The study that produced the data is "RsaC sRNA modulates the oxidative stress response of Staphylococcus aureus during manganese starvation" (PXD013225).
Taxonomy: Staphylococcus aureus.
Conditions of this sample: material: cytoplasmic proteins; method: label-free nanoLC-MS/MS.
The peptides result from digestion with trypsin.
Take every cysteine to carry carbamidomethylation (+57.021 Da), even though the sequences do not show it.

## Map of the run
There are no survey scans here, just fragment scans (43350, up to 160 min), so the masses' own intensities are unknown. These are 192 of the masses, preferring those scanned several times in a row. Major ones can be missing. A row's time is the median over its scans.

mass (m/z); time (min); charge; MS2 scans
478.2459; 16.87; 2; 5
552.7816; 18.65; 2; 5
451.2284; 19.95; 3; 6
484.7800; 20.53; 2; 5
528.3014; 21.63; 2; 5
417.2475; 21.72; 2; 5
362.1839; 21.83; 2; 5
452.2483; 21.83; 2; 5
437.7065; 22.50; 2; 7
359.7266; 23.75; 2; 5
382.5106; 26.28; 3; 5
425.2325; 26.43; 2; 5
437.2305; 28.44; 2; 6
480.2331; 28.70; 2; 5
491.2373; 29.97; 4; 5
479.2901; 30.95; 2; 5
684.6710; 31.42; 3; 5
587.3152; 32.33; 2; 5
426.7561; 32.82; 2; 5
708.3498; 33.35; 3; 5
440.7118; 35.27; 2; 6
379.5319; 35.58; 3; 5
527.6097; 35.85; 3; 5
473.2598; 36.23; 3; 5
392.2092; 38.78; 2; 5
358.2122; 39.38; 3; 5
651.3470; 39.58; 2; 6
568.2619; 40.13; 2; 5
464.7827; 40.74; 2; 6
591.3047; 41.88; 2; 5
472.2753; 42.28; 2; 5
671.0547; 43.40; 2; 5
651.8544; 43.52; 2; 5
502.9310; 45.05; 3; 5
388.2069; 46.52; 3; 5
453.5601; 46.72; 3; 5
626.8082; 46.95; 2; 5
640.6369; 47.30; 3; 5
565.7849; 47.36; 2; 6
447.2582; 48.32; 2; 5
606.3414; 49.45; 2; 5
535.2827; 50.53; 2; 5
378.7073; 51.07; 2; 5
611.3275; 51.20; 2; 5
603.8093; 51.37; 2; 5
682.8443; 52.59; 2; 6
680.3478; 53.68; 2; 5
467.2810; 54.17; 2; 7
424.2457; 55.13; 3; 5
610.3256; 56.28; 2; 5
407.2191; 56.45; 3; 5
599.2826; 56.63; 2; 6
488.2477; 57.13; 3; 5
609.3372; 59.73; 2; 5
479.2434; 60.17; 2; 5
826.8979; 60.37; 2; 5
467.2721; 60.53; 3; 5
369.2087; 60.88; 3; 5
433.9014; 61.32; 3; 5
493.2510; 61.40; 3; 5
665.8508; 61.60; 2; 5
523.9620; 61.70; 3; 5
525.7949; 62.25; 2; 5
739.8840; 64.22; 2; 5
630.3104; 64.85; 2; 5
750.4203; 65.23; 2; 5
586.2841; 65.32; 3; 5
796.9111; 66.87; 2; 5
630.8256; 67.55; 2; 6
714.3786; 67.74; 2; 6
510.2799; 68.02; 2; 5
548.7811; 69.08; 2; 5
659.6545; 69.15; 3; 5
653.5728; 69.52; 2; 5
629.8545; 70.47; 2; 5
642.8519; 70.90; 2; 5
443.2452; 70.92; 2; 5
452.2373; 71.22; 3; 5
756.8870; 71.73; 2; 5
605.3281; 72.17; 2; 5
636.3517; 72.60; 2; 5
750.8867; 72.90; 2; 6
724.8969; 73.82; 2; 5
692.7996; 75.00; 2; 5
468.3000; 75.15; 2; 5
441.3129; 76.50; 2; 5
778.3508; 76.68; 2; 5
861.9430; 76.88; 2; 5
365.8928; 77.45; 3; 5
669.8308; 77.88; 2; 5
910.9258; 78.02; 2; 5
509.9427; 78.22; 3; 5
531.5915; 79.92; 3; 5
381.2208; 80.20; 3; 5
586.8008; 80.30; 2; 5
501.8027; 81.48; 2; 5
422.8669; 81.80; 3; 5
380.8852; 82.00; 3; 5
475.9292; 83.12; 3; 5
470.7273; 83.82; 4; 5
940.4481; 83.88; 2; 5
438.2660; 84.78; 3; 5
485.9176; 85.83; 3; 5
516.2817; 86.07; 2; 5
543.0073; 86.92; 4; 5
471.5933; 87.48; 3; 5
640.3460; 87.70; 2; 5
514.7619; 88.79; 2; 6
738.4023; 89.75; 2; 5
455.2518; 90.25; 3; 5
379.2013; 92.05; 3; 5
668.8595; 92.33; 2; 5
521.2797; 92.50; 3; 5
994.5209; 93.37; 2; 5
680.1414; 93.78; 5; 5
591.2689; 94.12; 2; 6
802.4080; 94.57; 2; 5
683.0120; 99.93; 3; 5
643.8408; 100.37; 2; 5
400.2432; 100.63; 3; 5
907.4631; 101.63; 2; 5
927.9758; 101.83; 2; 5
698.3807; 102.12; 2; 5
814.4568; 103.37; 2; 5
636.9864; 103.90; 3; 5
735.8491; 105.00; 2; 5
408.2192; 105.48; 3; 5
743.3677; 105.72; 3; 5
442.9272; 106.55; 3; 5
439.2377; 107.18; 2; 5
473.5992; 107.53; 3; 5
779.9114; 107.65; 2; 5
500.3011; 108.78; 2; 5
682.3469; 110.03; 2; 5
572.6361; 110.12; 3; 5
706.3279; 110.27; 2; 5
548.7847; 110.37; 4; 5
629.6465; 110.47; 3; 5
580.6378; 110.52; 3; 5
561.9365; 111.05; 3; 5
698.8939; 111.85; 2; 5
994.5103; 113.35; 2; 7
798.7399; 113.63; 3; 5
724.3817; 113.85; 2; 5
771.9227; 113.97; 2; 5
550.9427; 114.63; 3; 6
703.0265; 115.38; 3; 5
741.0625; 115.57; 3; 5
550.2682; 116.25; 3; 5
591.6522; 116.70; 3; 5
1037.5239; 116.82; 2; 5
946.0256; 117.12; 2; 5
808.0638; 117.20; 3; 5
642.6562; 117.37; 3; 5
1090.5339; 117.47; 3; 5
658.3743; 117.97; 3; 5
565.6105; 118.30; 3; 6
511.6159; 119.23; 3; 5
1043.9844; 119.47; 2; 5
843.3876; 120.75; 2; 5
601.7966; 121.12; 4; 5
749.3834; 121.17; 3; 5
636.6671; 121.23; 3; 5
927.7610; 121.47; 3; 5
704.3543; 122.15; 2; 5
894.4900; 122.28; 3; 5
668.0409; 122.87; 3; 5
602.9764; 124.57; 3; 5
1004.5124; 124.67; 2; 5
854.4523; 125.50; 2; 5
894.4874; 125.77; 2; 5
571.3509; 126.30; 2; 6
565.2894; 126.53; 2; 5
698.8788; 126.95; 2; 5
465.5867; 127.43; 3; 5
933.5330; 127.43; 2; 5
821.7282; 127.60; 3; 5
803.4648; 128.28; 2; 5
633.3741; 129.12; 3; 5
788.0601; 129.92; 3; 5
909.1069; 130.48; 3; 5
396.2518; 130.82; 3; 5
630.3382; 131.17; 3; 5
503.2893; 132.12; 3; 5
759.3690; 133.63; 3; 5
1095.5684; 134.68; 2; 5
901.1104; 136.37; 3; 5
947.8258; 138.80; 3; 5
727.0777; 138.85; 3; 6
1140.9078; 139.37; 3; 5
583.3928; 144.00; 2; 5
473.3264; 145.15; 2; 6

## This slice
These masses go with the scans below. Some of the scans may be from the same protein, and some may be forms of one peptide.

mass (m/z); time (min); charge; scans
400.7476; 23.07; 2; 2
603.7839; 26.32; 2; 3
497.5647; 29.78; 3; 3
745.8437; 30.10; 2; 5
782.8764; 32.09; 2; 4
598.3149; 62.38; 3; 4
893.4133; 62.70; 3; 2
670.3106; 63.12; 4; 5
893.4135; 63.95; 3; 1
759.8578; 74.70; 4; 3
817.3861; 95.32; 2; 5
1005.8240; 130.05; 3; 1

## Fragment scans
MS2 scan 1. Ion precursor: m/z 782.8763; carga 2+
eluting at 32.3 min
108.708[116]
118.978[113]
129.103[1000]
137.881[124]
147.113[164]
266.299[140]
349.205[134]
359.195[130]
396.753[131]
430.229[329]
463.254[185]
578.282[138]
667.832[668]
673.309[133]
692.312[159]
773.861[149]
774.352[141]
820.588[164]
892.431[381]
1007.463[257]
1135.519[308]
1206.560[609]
Sequence: TEKAQDSLNDNTTK 0.99
From: Lytic regulatory protein (Q9ZB00)
Interpreted peaks: 129.103: y1-18, 147.113: y1, 349.205: y3, 359.195: b3, 430.229: b4, 463.254: y4, 578.282: y5, 667.832: y12^2+, 673.309: b6, 692.312: y6, 773.861: prec-18^2+, 774.352: prec-17^2+, 892.431: y8, 1007.463: y9, 1135.519: y10, 1206.560: y11

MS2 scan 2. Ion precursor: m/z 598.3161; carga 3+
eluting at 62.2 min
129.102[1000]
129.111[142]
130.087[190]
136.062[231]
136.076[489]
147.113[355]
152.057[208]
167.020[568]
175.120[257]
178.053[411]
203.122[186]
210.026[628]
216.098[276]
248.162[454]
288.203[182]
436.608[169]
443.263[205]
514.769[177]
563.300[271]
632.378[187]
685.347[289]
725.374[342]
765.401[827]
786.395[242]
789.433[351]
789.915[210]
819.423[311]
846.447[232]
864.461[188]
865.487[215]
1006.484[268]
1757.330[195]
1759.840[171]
Sequence: NTKVENDKVTTSVETK 0.99
From: Lytic regulatory protein (Q9ZB00)
Interpreted peaks: 129.102: y1-18, 130.087: y1-17, 147.113: y1, 216.098: b2, 248.162: y2, 443.263: b4, 514.769: b9^2+, 563.300: y5, 725.374: y13^2+, 765.401: y7, 789.433: y14^2+, 846.447: y8-18, 864.461: y8

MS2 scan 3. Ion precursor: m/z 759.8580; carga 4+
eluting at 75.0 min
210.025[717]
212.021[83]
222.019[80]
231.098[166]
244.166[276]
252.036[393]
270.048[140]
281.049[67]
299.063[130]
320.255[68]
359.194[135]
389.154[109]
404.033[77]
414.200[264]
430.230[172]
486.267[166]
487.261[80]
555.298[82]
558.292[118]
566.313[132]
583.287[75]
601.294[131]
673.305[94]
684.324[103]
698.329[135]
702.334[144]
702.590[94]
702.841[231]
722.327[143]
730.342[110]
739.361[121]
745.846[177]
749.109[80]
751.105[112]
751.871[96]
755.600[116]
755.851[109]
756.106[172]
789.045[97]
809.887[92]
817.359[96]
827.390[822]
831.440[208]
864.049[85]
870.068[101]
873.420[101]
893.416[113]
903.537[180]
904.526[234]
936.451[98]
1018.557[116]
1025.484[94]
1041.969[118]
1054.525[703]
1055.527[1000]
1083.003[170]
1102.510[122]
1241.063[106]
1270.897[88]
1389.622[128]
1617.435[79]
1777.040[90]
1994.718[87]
Sequence: TEKAQDSLNDNTTKTMTSDKPEDNQPK 0.99
From: Lytic regulatory protein (Q9ZB00)
Interpreted peaks: 231.098: b2, 244.166: y2, 359.194: b3, 414.200: y7^2+, 430.230: b4, 486.267: y4, 558.292: b5, 583.287: y5-18, 601.294: y5, 702.334: y25^4+, 702.590: y25^4+ M+1, 702.841: y25^4+ M+2, 730.342: y6, 745.846: y13^2+, 755.600: prec-17^4+, 755.851: prec-17^4+ M+1, 756.106: prec-17^4+ M+2, 809.887: y14^2+, 827.390: y7, 893.416: y24^3+, 1025.484: y18^2+, 1102.510: b10, 1389.622: y12

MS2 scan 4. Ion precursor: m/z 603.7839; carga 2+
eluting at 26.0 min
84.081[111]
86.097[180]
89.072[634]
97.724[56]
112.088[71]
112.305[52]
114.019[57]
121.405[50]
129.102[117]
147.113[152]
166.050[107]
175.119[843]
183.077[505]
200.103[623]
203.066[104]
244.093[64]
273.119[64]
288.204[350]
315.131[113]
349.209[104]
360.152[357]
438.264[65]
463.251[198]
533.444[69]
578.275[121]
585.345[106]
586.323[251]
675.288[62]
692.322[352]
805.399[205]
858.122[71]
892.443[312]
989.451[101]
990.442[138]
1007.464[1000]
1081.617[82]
Relative to scan 1, the neutral mass is about 358.18 Da lighter. Recurring here: scan 1's y1, y3, y4, y5, y6, y8 and y9. Moved by the same mass: that scan's b6 to 315.131 (b3 here).
Sequence: AQDSLNDNTTK 0.99
From: Lytic regulatory protein (Q9ZB00)
Interpreted peaks: 84.081: imm. K-17, 86.097: imm. L/I, 129.102: y1-18, 147.113: y1, 183.077: b2-17, 200.103: b2, 203.066: internal DS, 244.093: internal QD, 315.131: b3, 349.209: y3, 463.251: y4, 578.275: y5, 692.322: y6, 805.399: y7, 892.443: y8, 989.451: y9-18, 990.442: y9-17, 1007.464: y9

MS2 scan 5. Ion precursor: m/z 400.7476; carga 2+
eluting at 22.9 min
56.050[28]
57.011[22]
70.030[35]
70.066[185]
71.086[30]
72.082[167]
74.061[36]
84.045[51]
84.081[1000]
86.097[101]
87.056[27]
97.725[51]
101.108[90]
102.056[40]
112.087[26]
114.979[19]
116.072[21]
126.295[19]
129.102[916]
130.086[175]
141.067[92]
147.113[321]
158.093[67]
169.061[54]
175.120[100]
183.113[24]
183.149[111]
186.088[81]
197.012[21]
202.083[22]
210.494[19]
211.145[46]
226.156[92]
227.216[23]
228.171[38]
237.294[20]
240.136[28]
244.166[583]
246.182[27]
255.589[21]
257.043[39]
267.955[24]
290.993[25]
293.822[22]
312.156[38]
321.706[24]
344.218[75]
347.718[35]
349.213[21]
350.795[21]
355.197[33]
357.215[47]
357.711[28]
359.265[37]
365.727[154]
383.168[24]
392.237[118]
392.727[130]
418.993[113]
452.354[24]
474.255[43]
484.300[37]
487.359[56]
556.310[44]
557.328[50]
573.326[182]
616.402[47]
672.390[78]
Sequence: KVVTEPK 0.99
From: Lytic regulatory protein (Q9ZB00)
Interpreted peaks: 70.066: imm. P, 72.082: imm. V, 74.061: imm. T, 84.045: imm. E-18, 84.081: imm. K-17, 101.108: a1, 102.056: imm. E, 129.102: y1-18, 130.086: y1-17, 147.113: y1, 211.145: b2-17, 226.156: y2-18, 228.171: b2, 244.166: y2, 355.197: y3-18, 392.237: prec-17^2+, 474.255: y4, 557.328: b5, 573.326: y5, 672.390: y6
Probably co-isolated: ANEKLVK, 2+, precursor 401.25. Ions: 186.088: b2, 246.182: y2, 359.265: y3, 487.359: y4, 556.310: b5, 616.402: y5

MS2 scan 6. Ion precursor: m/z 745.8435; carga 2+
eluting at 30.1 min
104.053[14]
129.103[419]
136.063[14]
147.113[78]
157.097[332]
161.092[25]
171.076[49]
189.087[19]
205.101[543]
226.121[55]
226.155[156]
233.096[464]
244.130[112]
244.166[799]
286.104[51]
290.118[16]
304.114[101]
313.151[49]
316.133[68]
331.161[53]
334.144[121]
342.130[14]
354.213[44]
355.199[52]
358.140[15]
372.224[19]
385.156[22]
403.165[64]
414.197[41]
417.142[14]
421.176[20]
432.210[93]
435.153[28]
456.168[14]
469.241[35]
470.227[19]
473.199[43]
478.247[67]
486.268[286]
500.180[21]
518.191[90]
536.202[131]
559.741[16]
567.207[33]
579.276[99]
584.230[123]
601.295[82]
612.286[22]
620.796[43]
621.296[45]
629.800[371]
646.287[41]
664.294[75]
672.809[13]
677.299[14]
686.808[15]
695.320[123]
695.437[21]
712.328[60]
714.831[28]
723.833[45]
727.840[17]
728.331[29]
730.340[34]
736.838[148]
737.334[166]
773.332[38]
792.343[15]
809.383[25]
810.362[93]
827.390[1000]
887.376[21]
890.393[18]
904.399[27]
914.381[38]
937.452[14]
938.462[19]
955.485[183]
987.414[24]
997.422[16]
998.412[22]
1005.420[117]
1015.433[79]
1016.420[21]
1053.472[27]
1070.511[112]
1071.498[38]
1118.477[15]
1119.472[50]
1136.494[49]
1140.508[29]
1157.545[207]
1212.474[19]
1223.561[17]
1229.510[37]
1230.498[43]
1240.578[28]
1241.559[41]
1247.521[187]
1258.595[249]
Relative to scan 3, this peptide measures about 1545.73 Da lighter. Recurring here: scan 3's y2, y4, y5, y6, y7 and y7^2+.
Sequence: TMTSDKPEDNQPK 0.99
From: Lytic regulatory protein (Q9ZB00)
Interpreted peaks: 104.053: imm. M, 129.103: y1-18, 147.113: y1, 161.092: internal TS-28, 171.076: internal TS-18, 189.087: internal TS, 205.101: a2, 226.121: internal QP, 226.155: y2-18, 233.096: b2, 244.130: internal DK, 244.166: y2, 286.104: internal TSD-18, 304.114: internal TSD, 313.151: internal SDK-18, 316.133: b3-18, 331.161: internal SDK, 334.144: b3, 342.130: internal PED, 354.213: y3-18, 355.199: y3-17, 372.224: y3, 403.165: b4-18, 414.197: y7^2+, 421.176: b4, 432.210: internal TSDK, 435.153: internal MTSD, 469.241: y4-17, 470.227: internal DKPE, 478.247: y8^2+, 486.268: y4, 518.191: b5-18, 536.202: b5, 579.276: y10^2+, 584.230: internal PEDNQ, 601.295: y5, 620.796: y11-18^2+, 621.296: y11-18^2+ M+1, 629.800: y11^2+, 646.287: b6-18, 664.294: b6, 686.808: y12-17^2+, 695.320: y12^2+, 712.328: y6-18, 730.340: y6, 736.838: prec-18^2+, 737.334: prec-17^2+, 809.383: y7-18, 810.362: y7-17, 827.390: y7, 890.393: b8, 938.462: y8-17, 955.485: y8, 987.414: b9-18, 1005.420: b9, 1070.511: y9, 1119.472: b10, 1140.508: y10-17, 1157.545: y10, 1229.510: b11-18, 1230.498: b11-17, 1240.578: y11-18, 1241.559: y11-17, 1247.521: b11, 1258.595: y11

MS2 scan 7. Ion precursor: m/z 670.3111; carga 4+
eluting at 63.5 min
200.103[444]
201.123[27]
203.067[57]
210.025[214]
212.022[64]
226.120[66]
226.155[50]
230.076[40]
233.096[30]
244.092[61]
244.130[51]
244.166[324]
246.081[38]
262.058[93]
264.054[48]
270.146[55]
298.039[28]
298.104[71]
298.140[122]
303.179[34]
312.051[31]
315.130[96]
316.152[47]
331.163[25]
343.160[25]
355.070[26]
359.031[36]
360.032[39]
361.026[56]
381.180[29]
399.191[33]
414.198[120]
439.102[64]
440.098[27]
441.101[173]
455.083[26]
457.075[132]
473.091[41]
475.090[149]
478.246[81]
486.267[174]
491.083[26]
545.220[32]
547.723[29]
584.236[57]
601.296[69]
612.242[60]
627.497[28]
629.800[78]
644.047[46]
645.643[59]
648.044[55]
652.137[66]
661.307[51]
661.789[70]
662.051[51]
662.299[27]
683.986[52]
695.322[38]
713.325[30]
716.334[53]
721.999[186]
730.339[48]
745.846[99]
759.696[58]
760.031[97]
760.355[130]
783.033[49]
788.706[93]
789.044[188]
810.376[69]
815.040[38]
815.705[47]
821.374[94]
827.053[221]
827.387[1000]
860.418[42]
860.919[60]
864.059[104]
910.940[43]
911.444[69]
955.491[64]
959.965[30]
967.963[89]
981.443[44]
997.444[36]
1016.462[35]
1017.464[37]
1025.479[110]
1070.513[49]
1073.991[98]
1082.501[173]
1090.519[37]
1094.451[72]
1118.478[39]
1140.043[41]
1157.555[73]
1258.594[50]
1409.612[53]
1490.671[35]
Against scan 3, the neutral mass is about 358.19 Da lighter. Recurring here: scan 3's y2, y4, y5, y6, y7, y7^2+, y13^2+ and y18^2+. Moved by the same mass: that scan's b5 to 200.103 (b2 here).
Sequence: AQDSLNDNTTKTMTSDKPEDNQPK 0.99
From: Lytic regulatory protein (Q9ZB00)
Interpreted peaks: 200.103: b2, 201.123: internal SL, 203.067: internal DS, 226.120: internal QP, 226.155: y2-18, 230.076: internal ND, 233.096: internal TM, 244.092: internal QD, 244.130: internal DK, 244.166: y2, 298.104: b3-17, 298.140: internal DSL-18, 315.130: b3, 316.152: internal DSL, 331.163: internal SDK, 343.160: internal LND, 414.198: y7^2+, 478.246: y8^2+, 486.267: y4, 584.236: internal PEDNQ, 601.296: y5, 629.800: y11^2+, 645.643: y17^3+, 683.986: y18^3+, 695.322: y12^2+, 721.999: y19^3+, 730.339: y6, 745.846: y13^2+, 759.696: y20^3+, 760.031: y20^3+ M+1, 788.706: y21^3+, 789.044: y21^3+ M+1, 827.053: y22^3+, 827.387: y7, 860.418: y15^2+, 860.919: y15^2+ M+1, 910.940: y16^2+, 911.444: y16^2+ M+1, 955.491: y8, 967.963: y17^2+, 1016.462: y18-18^2+, 1025.479: y18^2+, 1070.513: y9, 1073.991: y19-17^2+, 1082.501: y19^2+, 1157.555: y10, 1258.594: y11, 1490.671: y13

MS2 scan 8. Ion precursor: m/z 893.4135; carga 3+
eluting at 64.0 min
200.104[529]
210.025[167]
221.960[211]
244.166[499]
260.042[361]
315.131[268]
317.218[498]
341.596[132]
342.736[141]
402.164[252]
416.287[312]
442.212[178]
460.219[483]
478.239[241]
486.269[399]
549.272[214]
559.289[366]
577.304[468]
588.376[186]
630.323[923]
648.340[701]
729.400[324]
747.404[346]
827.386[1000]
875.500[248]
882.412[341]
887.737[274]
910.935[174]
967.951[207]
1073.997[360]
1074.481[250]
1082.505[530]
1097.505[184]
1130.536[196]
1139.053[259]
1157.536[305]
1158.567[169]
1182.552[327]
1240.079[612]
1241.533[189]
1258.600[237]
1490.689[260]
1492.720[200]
The same neutral mass as scan 7, in a different charge state and at about the same time. Shared peaks include scan 7's y7, y8^2+, y10, y11, y13, y16^2+, y17^2+ and y19^2+.
Sequence: AQDSLNDNTTKTMTSDKPEDNQPK 0.99
From: Lytic regulatory protein (Q9ZB00)
Interpreted peaks: 200.104: b2, 244.166: y2, 315.131: b3, 402.164: b4, 478.239: y8^2+, 486.269: y4, 827.386: y7, 887.737: prec-17^3+, 910.935: y16^2+, 967.951: y17^2+, 1073.997: y19-17^2+, 1082.505: y19^2+, 1130.536: y20-17^2+, 1139.053: y20^2+, 1157.536: y10, 1182.552: y21^2+, 1240.079: y22^2+, 1258.600: y11, 1490.689: y13

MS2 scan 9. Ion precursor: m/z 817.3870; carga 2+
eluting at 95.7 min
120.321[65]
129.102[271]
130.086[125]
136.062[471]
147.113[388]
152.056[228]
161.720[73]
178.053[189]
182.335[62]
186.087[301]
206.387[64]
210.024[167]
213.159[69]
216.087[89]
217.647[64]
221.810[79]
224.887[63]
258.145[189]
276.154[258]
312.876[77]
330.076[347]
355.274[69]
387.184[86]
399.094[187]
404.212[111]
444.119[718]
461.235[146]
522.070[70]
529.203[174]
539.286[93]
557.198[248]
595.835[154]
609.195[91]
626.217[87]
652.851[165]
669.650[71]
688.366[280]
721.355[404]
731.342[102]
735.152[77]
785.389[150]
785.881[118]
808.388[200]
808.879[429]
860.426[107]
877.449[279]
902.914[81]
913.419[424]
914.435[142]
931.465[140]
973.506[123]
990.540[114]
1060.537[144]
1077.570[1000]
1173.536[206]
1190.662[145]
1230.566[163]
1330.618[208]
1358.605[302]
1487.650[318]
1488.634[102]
Sequence: unidentified

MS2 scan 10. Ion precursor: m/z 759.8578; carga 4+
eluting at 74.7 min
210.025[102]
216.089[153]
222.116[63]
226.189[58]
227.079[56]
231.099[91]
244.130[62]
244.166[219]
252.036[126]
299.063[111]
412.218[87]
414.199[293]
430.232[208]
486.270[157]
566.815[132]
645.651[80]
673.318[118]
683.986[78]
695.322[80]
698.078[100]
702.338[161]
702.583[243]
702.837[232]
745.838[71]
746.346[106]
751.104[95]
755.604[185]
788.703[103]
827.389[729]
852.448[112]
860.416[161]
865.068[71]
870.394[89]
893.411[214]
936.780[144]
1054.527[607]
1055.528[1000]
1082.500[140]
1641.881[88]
The same precursor as scan 3 and at about the same time. The peaks in common include that scan's b4, y2, y4, y7, y7^2+, y13^2+, y24^3+ and y25^4+.
Sequence: TEKAQDSLNDNTTKTMTSDKPEDNQPK 0.99
From: Lytic regulatory protein (Q9ZB00)
Interpreted peaks: 231.099: b2, 244.130: internal DK, 244.166: y2, 412.218: b4-18, 414.199: y7^2+, 430.232: b4, 486.270: y4, 645.651: y17^3+, 673.318: b6, 683.986: y18^3+, 695.322: y12^2+, 702.338: y25^4+, 702.583: y25^4+ M+1, 702.837: y25^4+ M+2, 745.838: y13^2+, 746.346: y13^2+ M+1, 755.604: prec-17^4+, 788.703: y21^3+, 827.389: y7, 860.416: y15^2+, 893.411: y24^3+, 1082.500: y19^2+

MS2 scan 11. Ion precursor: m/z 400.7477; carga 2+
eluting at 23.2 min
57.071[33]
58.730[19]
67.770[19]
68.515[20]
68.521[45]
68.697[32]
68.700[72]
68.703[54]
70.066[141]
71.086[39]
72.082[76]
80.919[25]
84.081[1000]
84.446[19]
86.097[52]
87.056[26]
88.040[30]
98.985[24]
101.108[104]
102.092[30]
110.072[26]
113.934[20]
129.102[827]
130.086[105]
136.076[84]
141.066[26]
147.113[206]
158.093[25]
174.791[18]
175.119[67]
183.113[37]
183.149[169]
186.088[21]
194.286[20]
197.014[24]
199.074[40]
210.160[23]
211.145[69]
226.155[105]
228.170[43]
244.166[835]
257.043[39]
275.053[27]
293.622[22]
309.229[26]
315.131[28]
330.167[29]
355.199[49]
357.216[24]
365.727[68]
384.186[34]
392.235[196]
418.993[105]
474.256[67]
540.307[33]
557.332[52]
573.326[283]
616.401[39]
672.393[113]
The same precursor as scan 5 and at about the same time. Recurring here: scan 5's b2, b5, y1, y2, y4, y5 and y6.
Sequence: KVVTEPK 0.99
From: Lytic regulatory protein (Q9ZB00)
Interpreted peaks: 70.066: imm. P, 72.082: imm. V, 84.081: imm. K-17, 101.108: a1, 129.102: y1-18, 130.086: y1-17, 147.113: y1, 210.160: b2-18, 211.145: b2-17, 226.155: y2-18, 228.170: b2, 244.166: y2, 309.229: b3-18, 330.167: internal VTE, 355.199: y3-18, 392.235: prec-17^2+, 474.256: y4, 540.307: b5-17, 557.332: b5, 573.326: y5, 672.393: y6

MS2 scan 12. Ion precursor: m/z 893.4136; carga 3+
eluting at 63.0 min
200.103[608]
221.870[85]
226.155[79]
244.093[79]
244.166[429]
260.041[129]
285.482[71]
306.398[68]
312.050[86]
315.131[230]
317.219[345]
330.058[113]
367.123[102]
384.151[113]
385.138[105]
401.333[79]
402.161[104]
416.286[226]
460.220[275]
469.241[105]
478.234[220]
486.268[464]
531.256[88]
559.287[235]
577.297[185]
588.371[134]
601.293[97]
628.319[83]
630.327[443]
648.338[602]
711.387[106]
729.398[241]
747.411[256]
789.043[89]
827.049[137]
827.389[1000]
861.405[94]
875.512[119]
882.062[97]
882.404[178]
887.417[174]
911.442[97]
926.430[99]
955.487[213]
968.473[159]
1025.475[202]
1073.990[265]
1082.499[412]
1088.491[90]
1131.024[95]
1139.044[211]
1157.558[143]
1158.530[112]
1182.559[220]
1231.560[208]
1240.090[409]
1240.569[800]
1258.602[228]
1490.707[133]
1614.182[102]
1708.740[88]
The same precursor as scan 8. Recurring here: scan 8's y7, y10, y11, y13, y19^2+, y20^2+, y21^2+ and y22^2+.
Sequence: AQDSLNDNTTKTMTSDKPEDNQPK 0.99
From: Lytic regulatory protein (Q9ZB00)
Interpreted peaks: 200.103: b2, 226.155: y2-18, 244.093: internal QD, 244.166: y2, 315.131: b3, 384.151: b4-18, 385.138: b4-17, 402.161: b4, 469.241: y4-17, 486.268: y4, 601.293: y5, 827.049: y22^3+, 827.389: y7, 887.417: prec-18^3+, 926.430: b17^2+, 955.487: y8, 1025.475: y18^2+, 1073.990: y19-17^2+, 1082.499: y19^2+, 1088.491: b20-17^2+, 1139.044: y20^2+, 1157.558: y10, 1182.559: y21^2+, 1231.560: y22-17^2+, 1240.090: y22^2+, 1240.569: y11-18, 1258.602: y11, 1490.707: y13

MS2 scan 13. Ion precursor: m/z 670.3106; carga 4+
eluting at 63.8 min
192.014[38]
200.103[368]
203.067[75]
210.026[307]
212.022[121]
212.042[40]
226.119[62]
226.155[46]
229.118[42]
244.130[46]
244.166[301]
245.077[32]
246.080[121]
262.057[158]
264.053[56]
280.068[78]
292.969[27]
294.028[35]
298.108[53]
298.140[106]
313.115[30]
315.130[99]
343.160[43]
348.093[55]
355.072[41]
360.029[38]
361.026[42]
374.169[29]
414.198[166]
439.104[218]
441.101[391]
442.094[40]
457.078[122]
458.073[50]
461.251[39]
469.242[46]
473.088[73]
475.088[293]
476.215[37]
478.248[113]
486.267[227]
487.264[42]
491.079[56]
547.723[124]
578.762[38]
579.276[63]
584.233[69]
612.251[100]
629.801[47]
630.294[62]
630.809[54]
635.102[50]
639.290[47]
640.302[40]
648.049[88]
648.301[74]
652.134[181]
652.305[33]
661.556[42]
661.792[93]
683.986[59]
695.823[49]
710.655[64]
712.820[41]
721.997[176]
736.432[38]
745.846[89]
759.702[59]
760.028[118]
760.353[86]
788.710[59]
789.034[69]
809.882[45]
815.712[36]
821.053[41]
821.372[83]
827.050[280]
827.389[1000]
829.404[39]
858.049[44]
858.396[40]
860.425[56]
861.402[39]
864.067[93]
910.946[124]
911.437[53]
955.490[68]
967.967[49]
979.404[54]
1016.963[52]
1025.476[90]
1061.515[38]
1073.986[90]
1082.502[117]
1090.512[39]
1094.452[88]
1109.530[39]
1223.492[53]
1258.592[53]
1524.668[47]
The same precursor as scan 7 and at about the same time. Recurring here: that scan's y17^2+, y18^2+, y18^3+, y19^2+, y19^3+, y20^3+, y21^3+ and y22^3+.
Sequence: AQDSLNDNTTKTMTSDKPEDNQPK 0.99
From: Lytic regulatory protein (Q9ZB00)
Interpreted peaks: 200.103: b2, 203.067: internal DS, 226.119: internal QP, 226.155: y2-18, 244.130: internal DK, 244.166: y2, 245.077: internal ED, 298.108: b3-17, 315.130: b3, 343.160: internal LND, 414.198: y7^2+, 469.242: y4-17, 478.248: y8^2+, 486.267: y4, 579.276: y10^2+, 584.233: internal PEDNQ, 629.801: y11^2+, 683.986: y18^3+, 721.997: y19^3+, 745.846: y13^2+, 759.702: y20^3+, 788.710: y21^3+, 809.882: y14^2+, 827.050: y22^3+, 827.389: y7, 860.425: y15^2+, 910.946: y16^2+, 955.490: y8, 967.967: y17^2+, 1016.963: y18-17^2+, 1025.476: y18^2+, 1073.986: y19-17^2+, 1082.502: y19^2+, 1258.592: y11

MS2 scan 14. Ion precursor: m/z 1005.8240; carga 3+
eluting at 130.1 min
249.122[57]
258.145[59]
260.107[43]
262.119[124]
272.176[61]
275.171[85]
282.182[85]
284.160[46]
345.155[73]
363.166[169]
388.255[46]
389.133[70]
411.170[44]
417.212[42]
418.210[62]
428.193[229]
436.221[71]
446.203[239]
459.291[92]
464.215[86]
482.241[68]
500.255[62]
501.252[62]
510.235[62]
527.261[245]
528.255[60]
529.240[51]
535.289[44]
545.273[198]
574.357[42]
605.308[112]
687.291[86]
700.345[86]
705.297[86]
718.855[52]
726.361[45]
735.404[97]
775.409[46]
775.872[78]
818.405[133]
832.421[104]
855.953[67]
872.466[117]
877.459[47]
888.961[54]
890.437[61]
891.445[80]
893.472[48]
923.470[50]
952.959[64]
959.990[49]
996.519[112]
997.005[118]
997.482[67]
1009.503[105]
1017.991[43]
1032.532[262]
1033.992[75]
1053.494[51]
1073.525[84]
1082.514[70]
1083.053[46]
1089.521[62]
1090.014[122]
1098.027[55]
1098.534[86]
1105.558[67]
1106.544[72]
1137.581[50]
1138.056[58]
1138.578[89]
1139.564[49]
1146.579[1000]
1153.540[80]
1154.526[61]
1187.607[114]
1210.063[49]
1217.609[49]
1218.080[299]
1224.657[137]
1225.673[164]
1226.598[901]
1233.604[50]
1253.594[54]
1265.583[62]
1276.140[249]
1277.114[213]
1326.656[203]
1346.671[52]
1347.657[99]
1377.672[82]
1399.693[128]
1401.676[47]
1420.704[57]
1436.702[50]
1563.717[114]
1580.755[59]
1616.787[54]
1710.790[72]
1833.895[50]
Sequence: no peptide assigned
A peptide near this m/z would explain some peaks: GGFTTVCPMPNTRPVPDSVEHFEALQK, 3+, precursor 1005.49. Ions: 262.119: b3, 275.171: y2, 363.166: b4, 388.255: y3, 459.291: y4, 464.215: b5, 735.404: y6, 872.466: y7, 1187.607: y10, 1399.693: y12

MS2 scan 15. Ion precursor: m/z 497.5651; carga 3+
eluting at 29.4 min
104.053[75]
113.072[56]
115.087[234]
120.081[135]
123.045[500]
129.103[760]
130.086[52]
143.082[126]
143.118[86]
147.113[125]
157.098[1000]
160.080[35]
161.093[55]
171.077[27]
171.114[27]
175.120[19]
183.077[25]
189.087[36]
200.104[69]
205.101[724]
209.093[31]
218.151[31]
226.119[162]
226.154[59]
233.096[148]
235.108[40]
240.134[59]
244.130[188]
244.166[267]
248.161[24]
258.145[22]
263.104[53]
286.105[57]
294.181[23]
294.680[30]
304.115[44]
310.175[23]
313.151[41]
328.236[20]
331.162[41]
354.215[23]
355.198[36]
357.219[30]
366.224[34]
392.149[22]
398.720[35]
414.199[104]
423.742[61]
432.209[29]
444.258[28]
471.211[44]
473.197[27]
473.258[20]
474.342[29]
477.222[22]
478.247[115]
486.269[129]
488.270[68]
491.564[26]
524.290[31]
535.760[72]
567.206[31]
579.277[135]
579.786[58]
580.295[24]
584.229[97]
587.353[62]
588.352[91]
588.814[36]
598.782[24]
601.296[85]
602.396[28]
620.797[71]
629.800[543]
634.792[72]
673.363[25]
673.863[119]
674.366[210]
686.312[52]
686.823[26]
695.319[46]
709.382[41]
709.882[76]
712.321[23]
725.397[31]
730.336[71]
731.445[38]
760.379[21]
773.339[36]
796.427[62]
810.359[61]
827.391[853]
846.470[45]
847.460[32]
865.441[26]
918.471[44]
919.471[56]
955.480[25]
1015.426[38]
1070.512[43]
Same neutral mass as scan 6, in a different charge state. The peaks in common include that scan's y7, y7^2+, y8, y8^2+, y9, y10^2+, y11^2+ and y12^2+.
Sequence: TMTSDKPEDNQPK 0.99
From: Lytic regulatory protein (Q9ZB00)
Interpreted peaks: 104.053: imm. M, 129.103: y1-18, 130.086: y1-17, 147.113: y1, 205.101: a2, 226.154: y2-18, 233.096: b2, 244.166: y2, 286.105: internal TSD-18, 304.115: internal TSD, 313.151: internal SDK-18, 331.162: internal SDK, 354.215: y3-18, 355.198: y3-17, 414.199: y7^2+, 432.209: internal TSDK, 478.247: y8^2+, 486.269: y4, 491.564: prec-18^3+, 535.760: y9^2+, 579.277: y10^2+, 584.229: internal PEDNQ, 601.296: y5, 620.797: y11-18^2+, 629.800: y11^2+, 686.312: y12-18^2+, 695.319: y12^2+, 712.321: y6-18, 730.336: y6, 810.359: y7-17, 827.391: y7, 955.480: y8, 1070.512: y9

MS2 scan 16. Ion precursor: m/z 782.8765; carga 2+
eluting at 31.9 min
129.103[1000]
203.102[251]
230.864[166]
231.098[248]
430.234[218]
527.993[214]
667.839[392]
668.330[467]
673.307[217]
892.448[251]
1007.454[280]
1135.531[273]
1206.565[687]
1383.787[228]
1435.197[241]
The same precursor as scan 1 and at about the same time. Shared peaks include scan 1's b4, b6, y8, y9, y10, y11 and y12^2+.
Sequence: TEKAQDSLNDNTTK 0.90
From: Lytic regulatory protein (Q9ZB00)
Interpreted peaks: 129.103: y1-18, 203.102: a2, 231.098: b2, 430.234: b4, 667.839: y12^2+, 673.307: b6, 892.448: y8, 1007.454: y9, 1135.531: y10, 1206.565: y11

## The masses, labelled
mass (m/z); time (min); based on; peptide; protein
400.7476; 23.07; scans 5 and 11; KVVTEPK; Lytic regulatory protein (Q9ZB00)
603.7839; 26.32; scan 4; AQDSLNDNTTK; Lytic regulatory protein (Q9ZB00)
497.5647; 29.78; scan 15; TMTSDKPEDNQPK; Lytic regulatory protein (Q9ZB00)
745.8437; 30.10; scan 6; TMTSDKPEDNQPK; Lytic regulatory protein (Q9ZB00)
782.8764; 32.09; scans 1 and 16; TEKAQDSLNDNTTK; Lytic regulatory protein (Q9ZB00)
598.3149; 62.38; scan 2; NTKVENDKVTTSVETK; Lytic regulatory protein (Q9ZB00)
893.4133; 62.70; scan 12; AQDSLNDNTTKTMTSDKPEDNQPK; Lytic regulatory protein (Q9ZB00)
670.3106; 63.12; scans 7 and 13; AQDSLNDNTTKTMTSDKPEDNQPK; Lytic regulatory protein (Q9ZB00)
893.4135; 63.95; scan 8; AQDSLNDNTTKTMTSDKPEDNQPK; Lytic regulatory protein (Q9ZB00)
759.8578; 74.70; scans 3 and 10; TEKAQDSLNDNTTKTMTSDKPEDNQPK; Lytic regulatory protein (Q9ZB00)
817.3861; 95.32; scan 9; unknown; -
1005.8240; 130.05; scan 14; unknown; -

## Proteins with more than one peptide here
- Scans 1, 2, 3, 4, 5, 6, 7, 8, 10, 11, 12, 13, 15 and 16: 7 peptides of Lytic regulatory protein (Q9ZB00). These scans cover residues 321-370 of its 370 residues.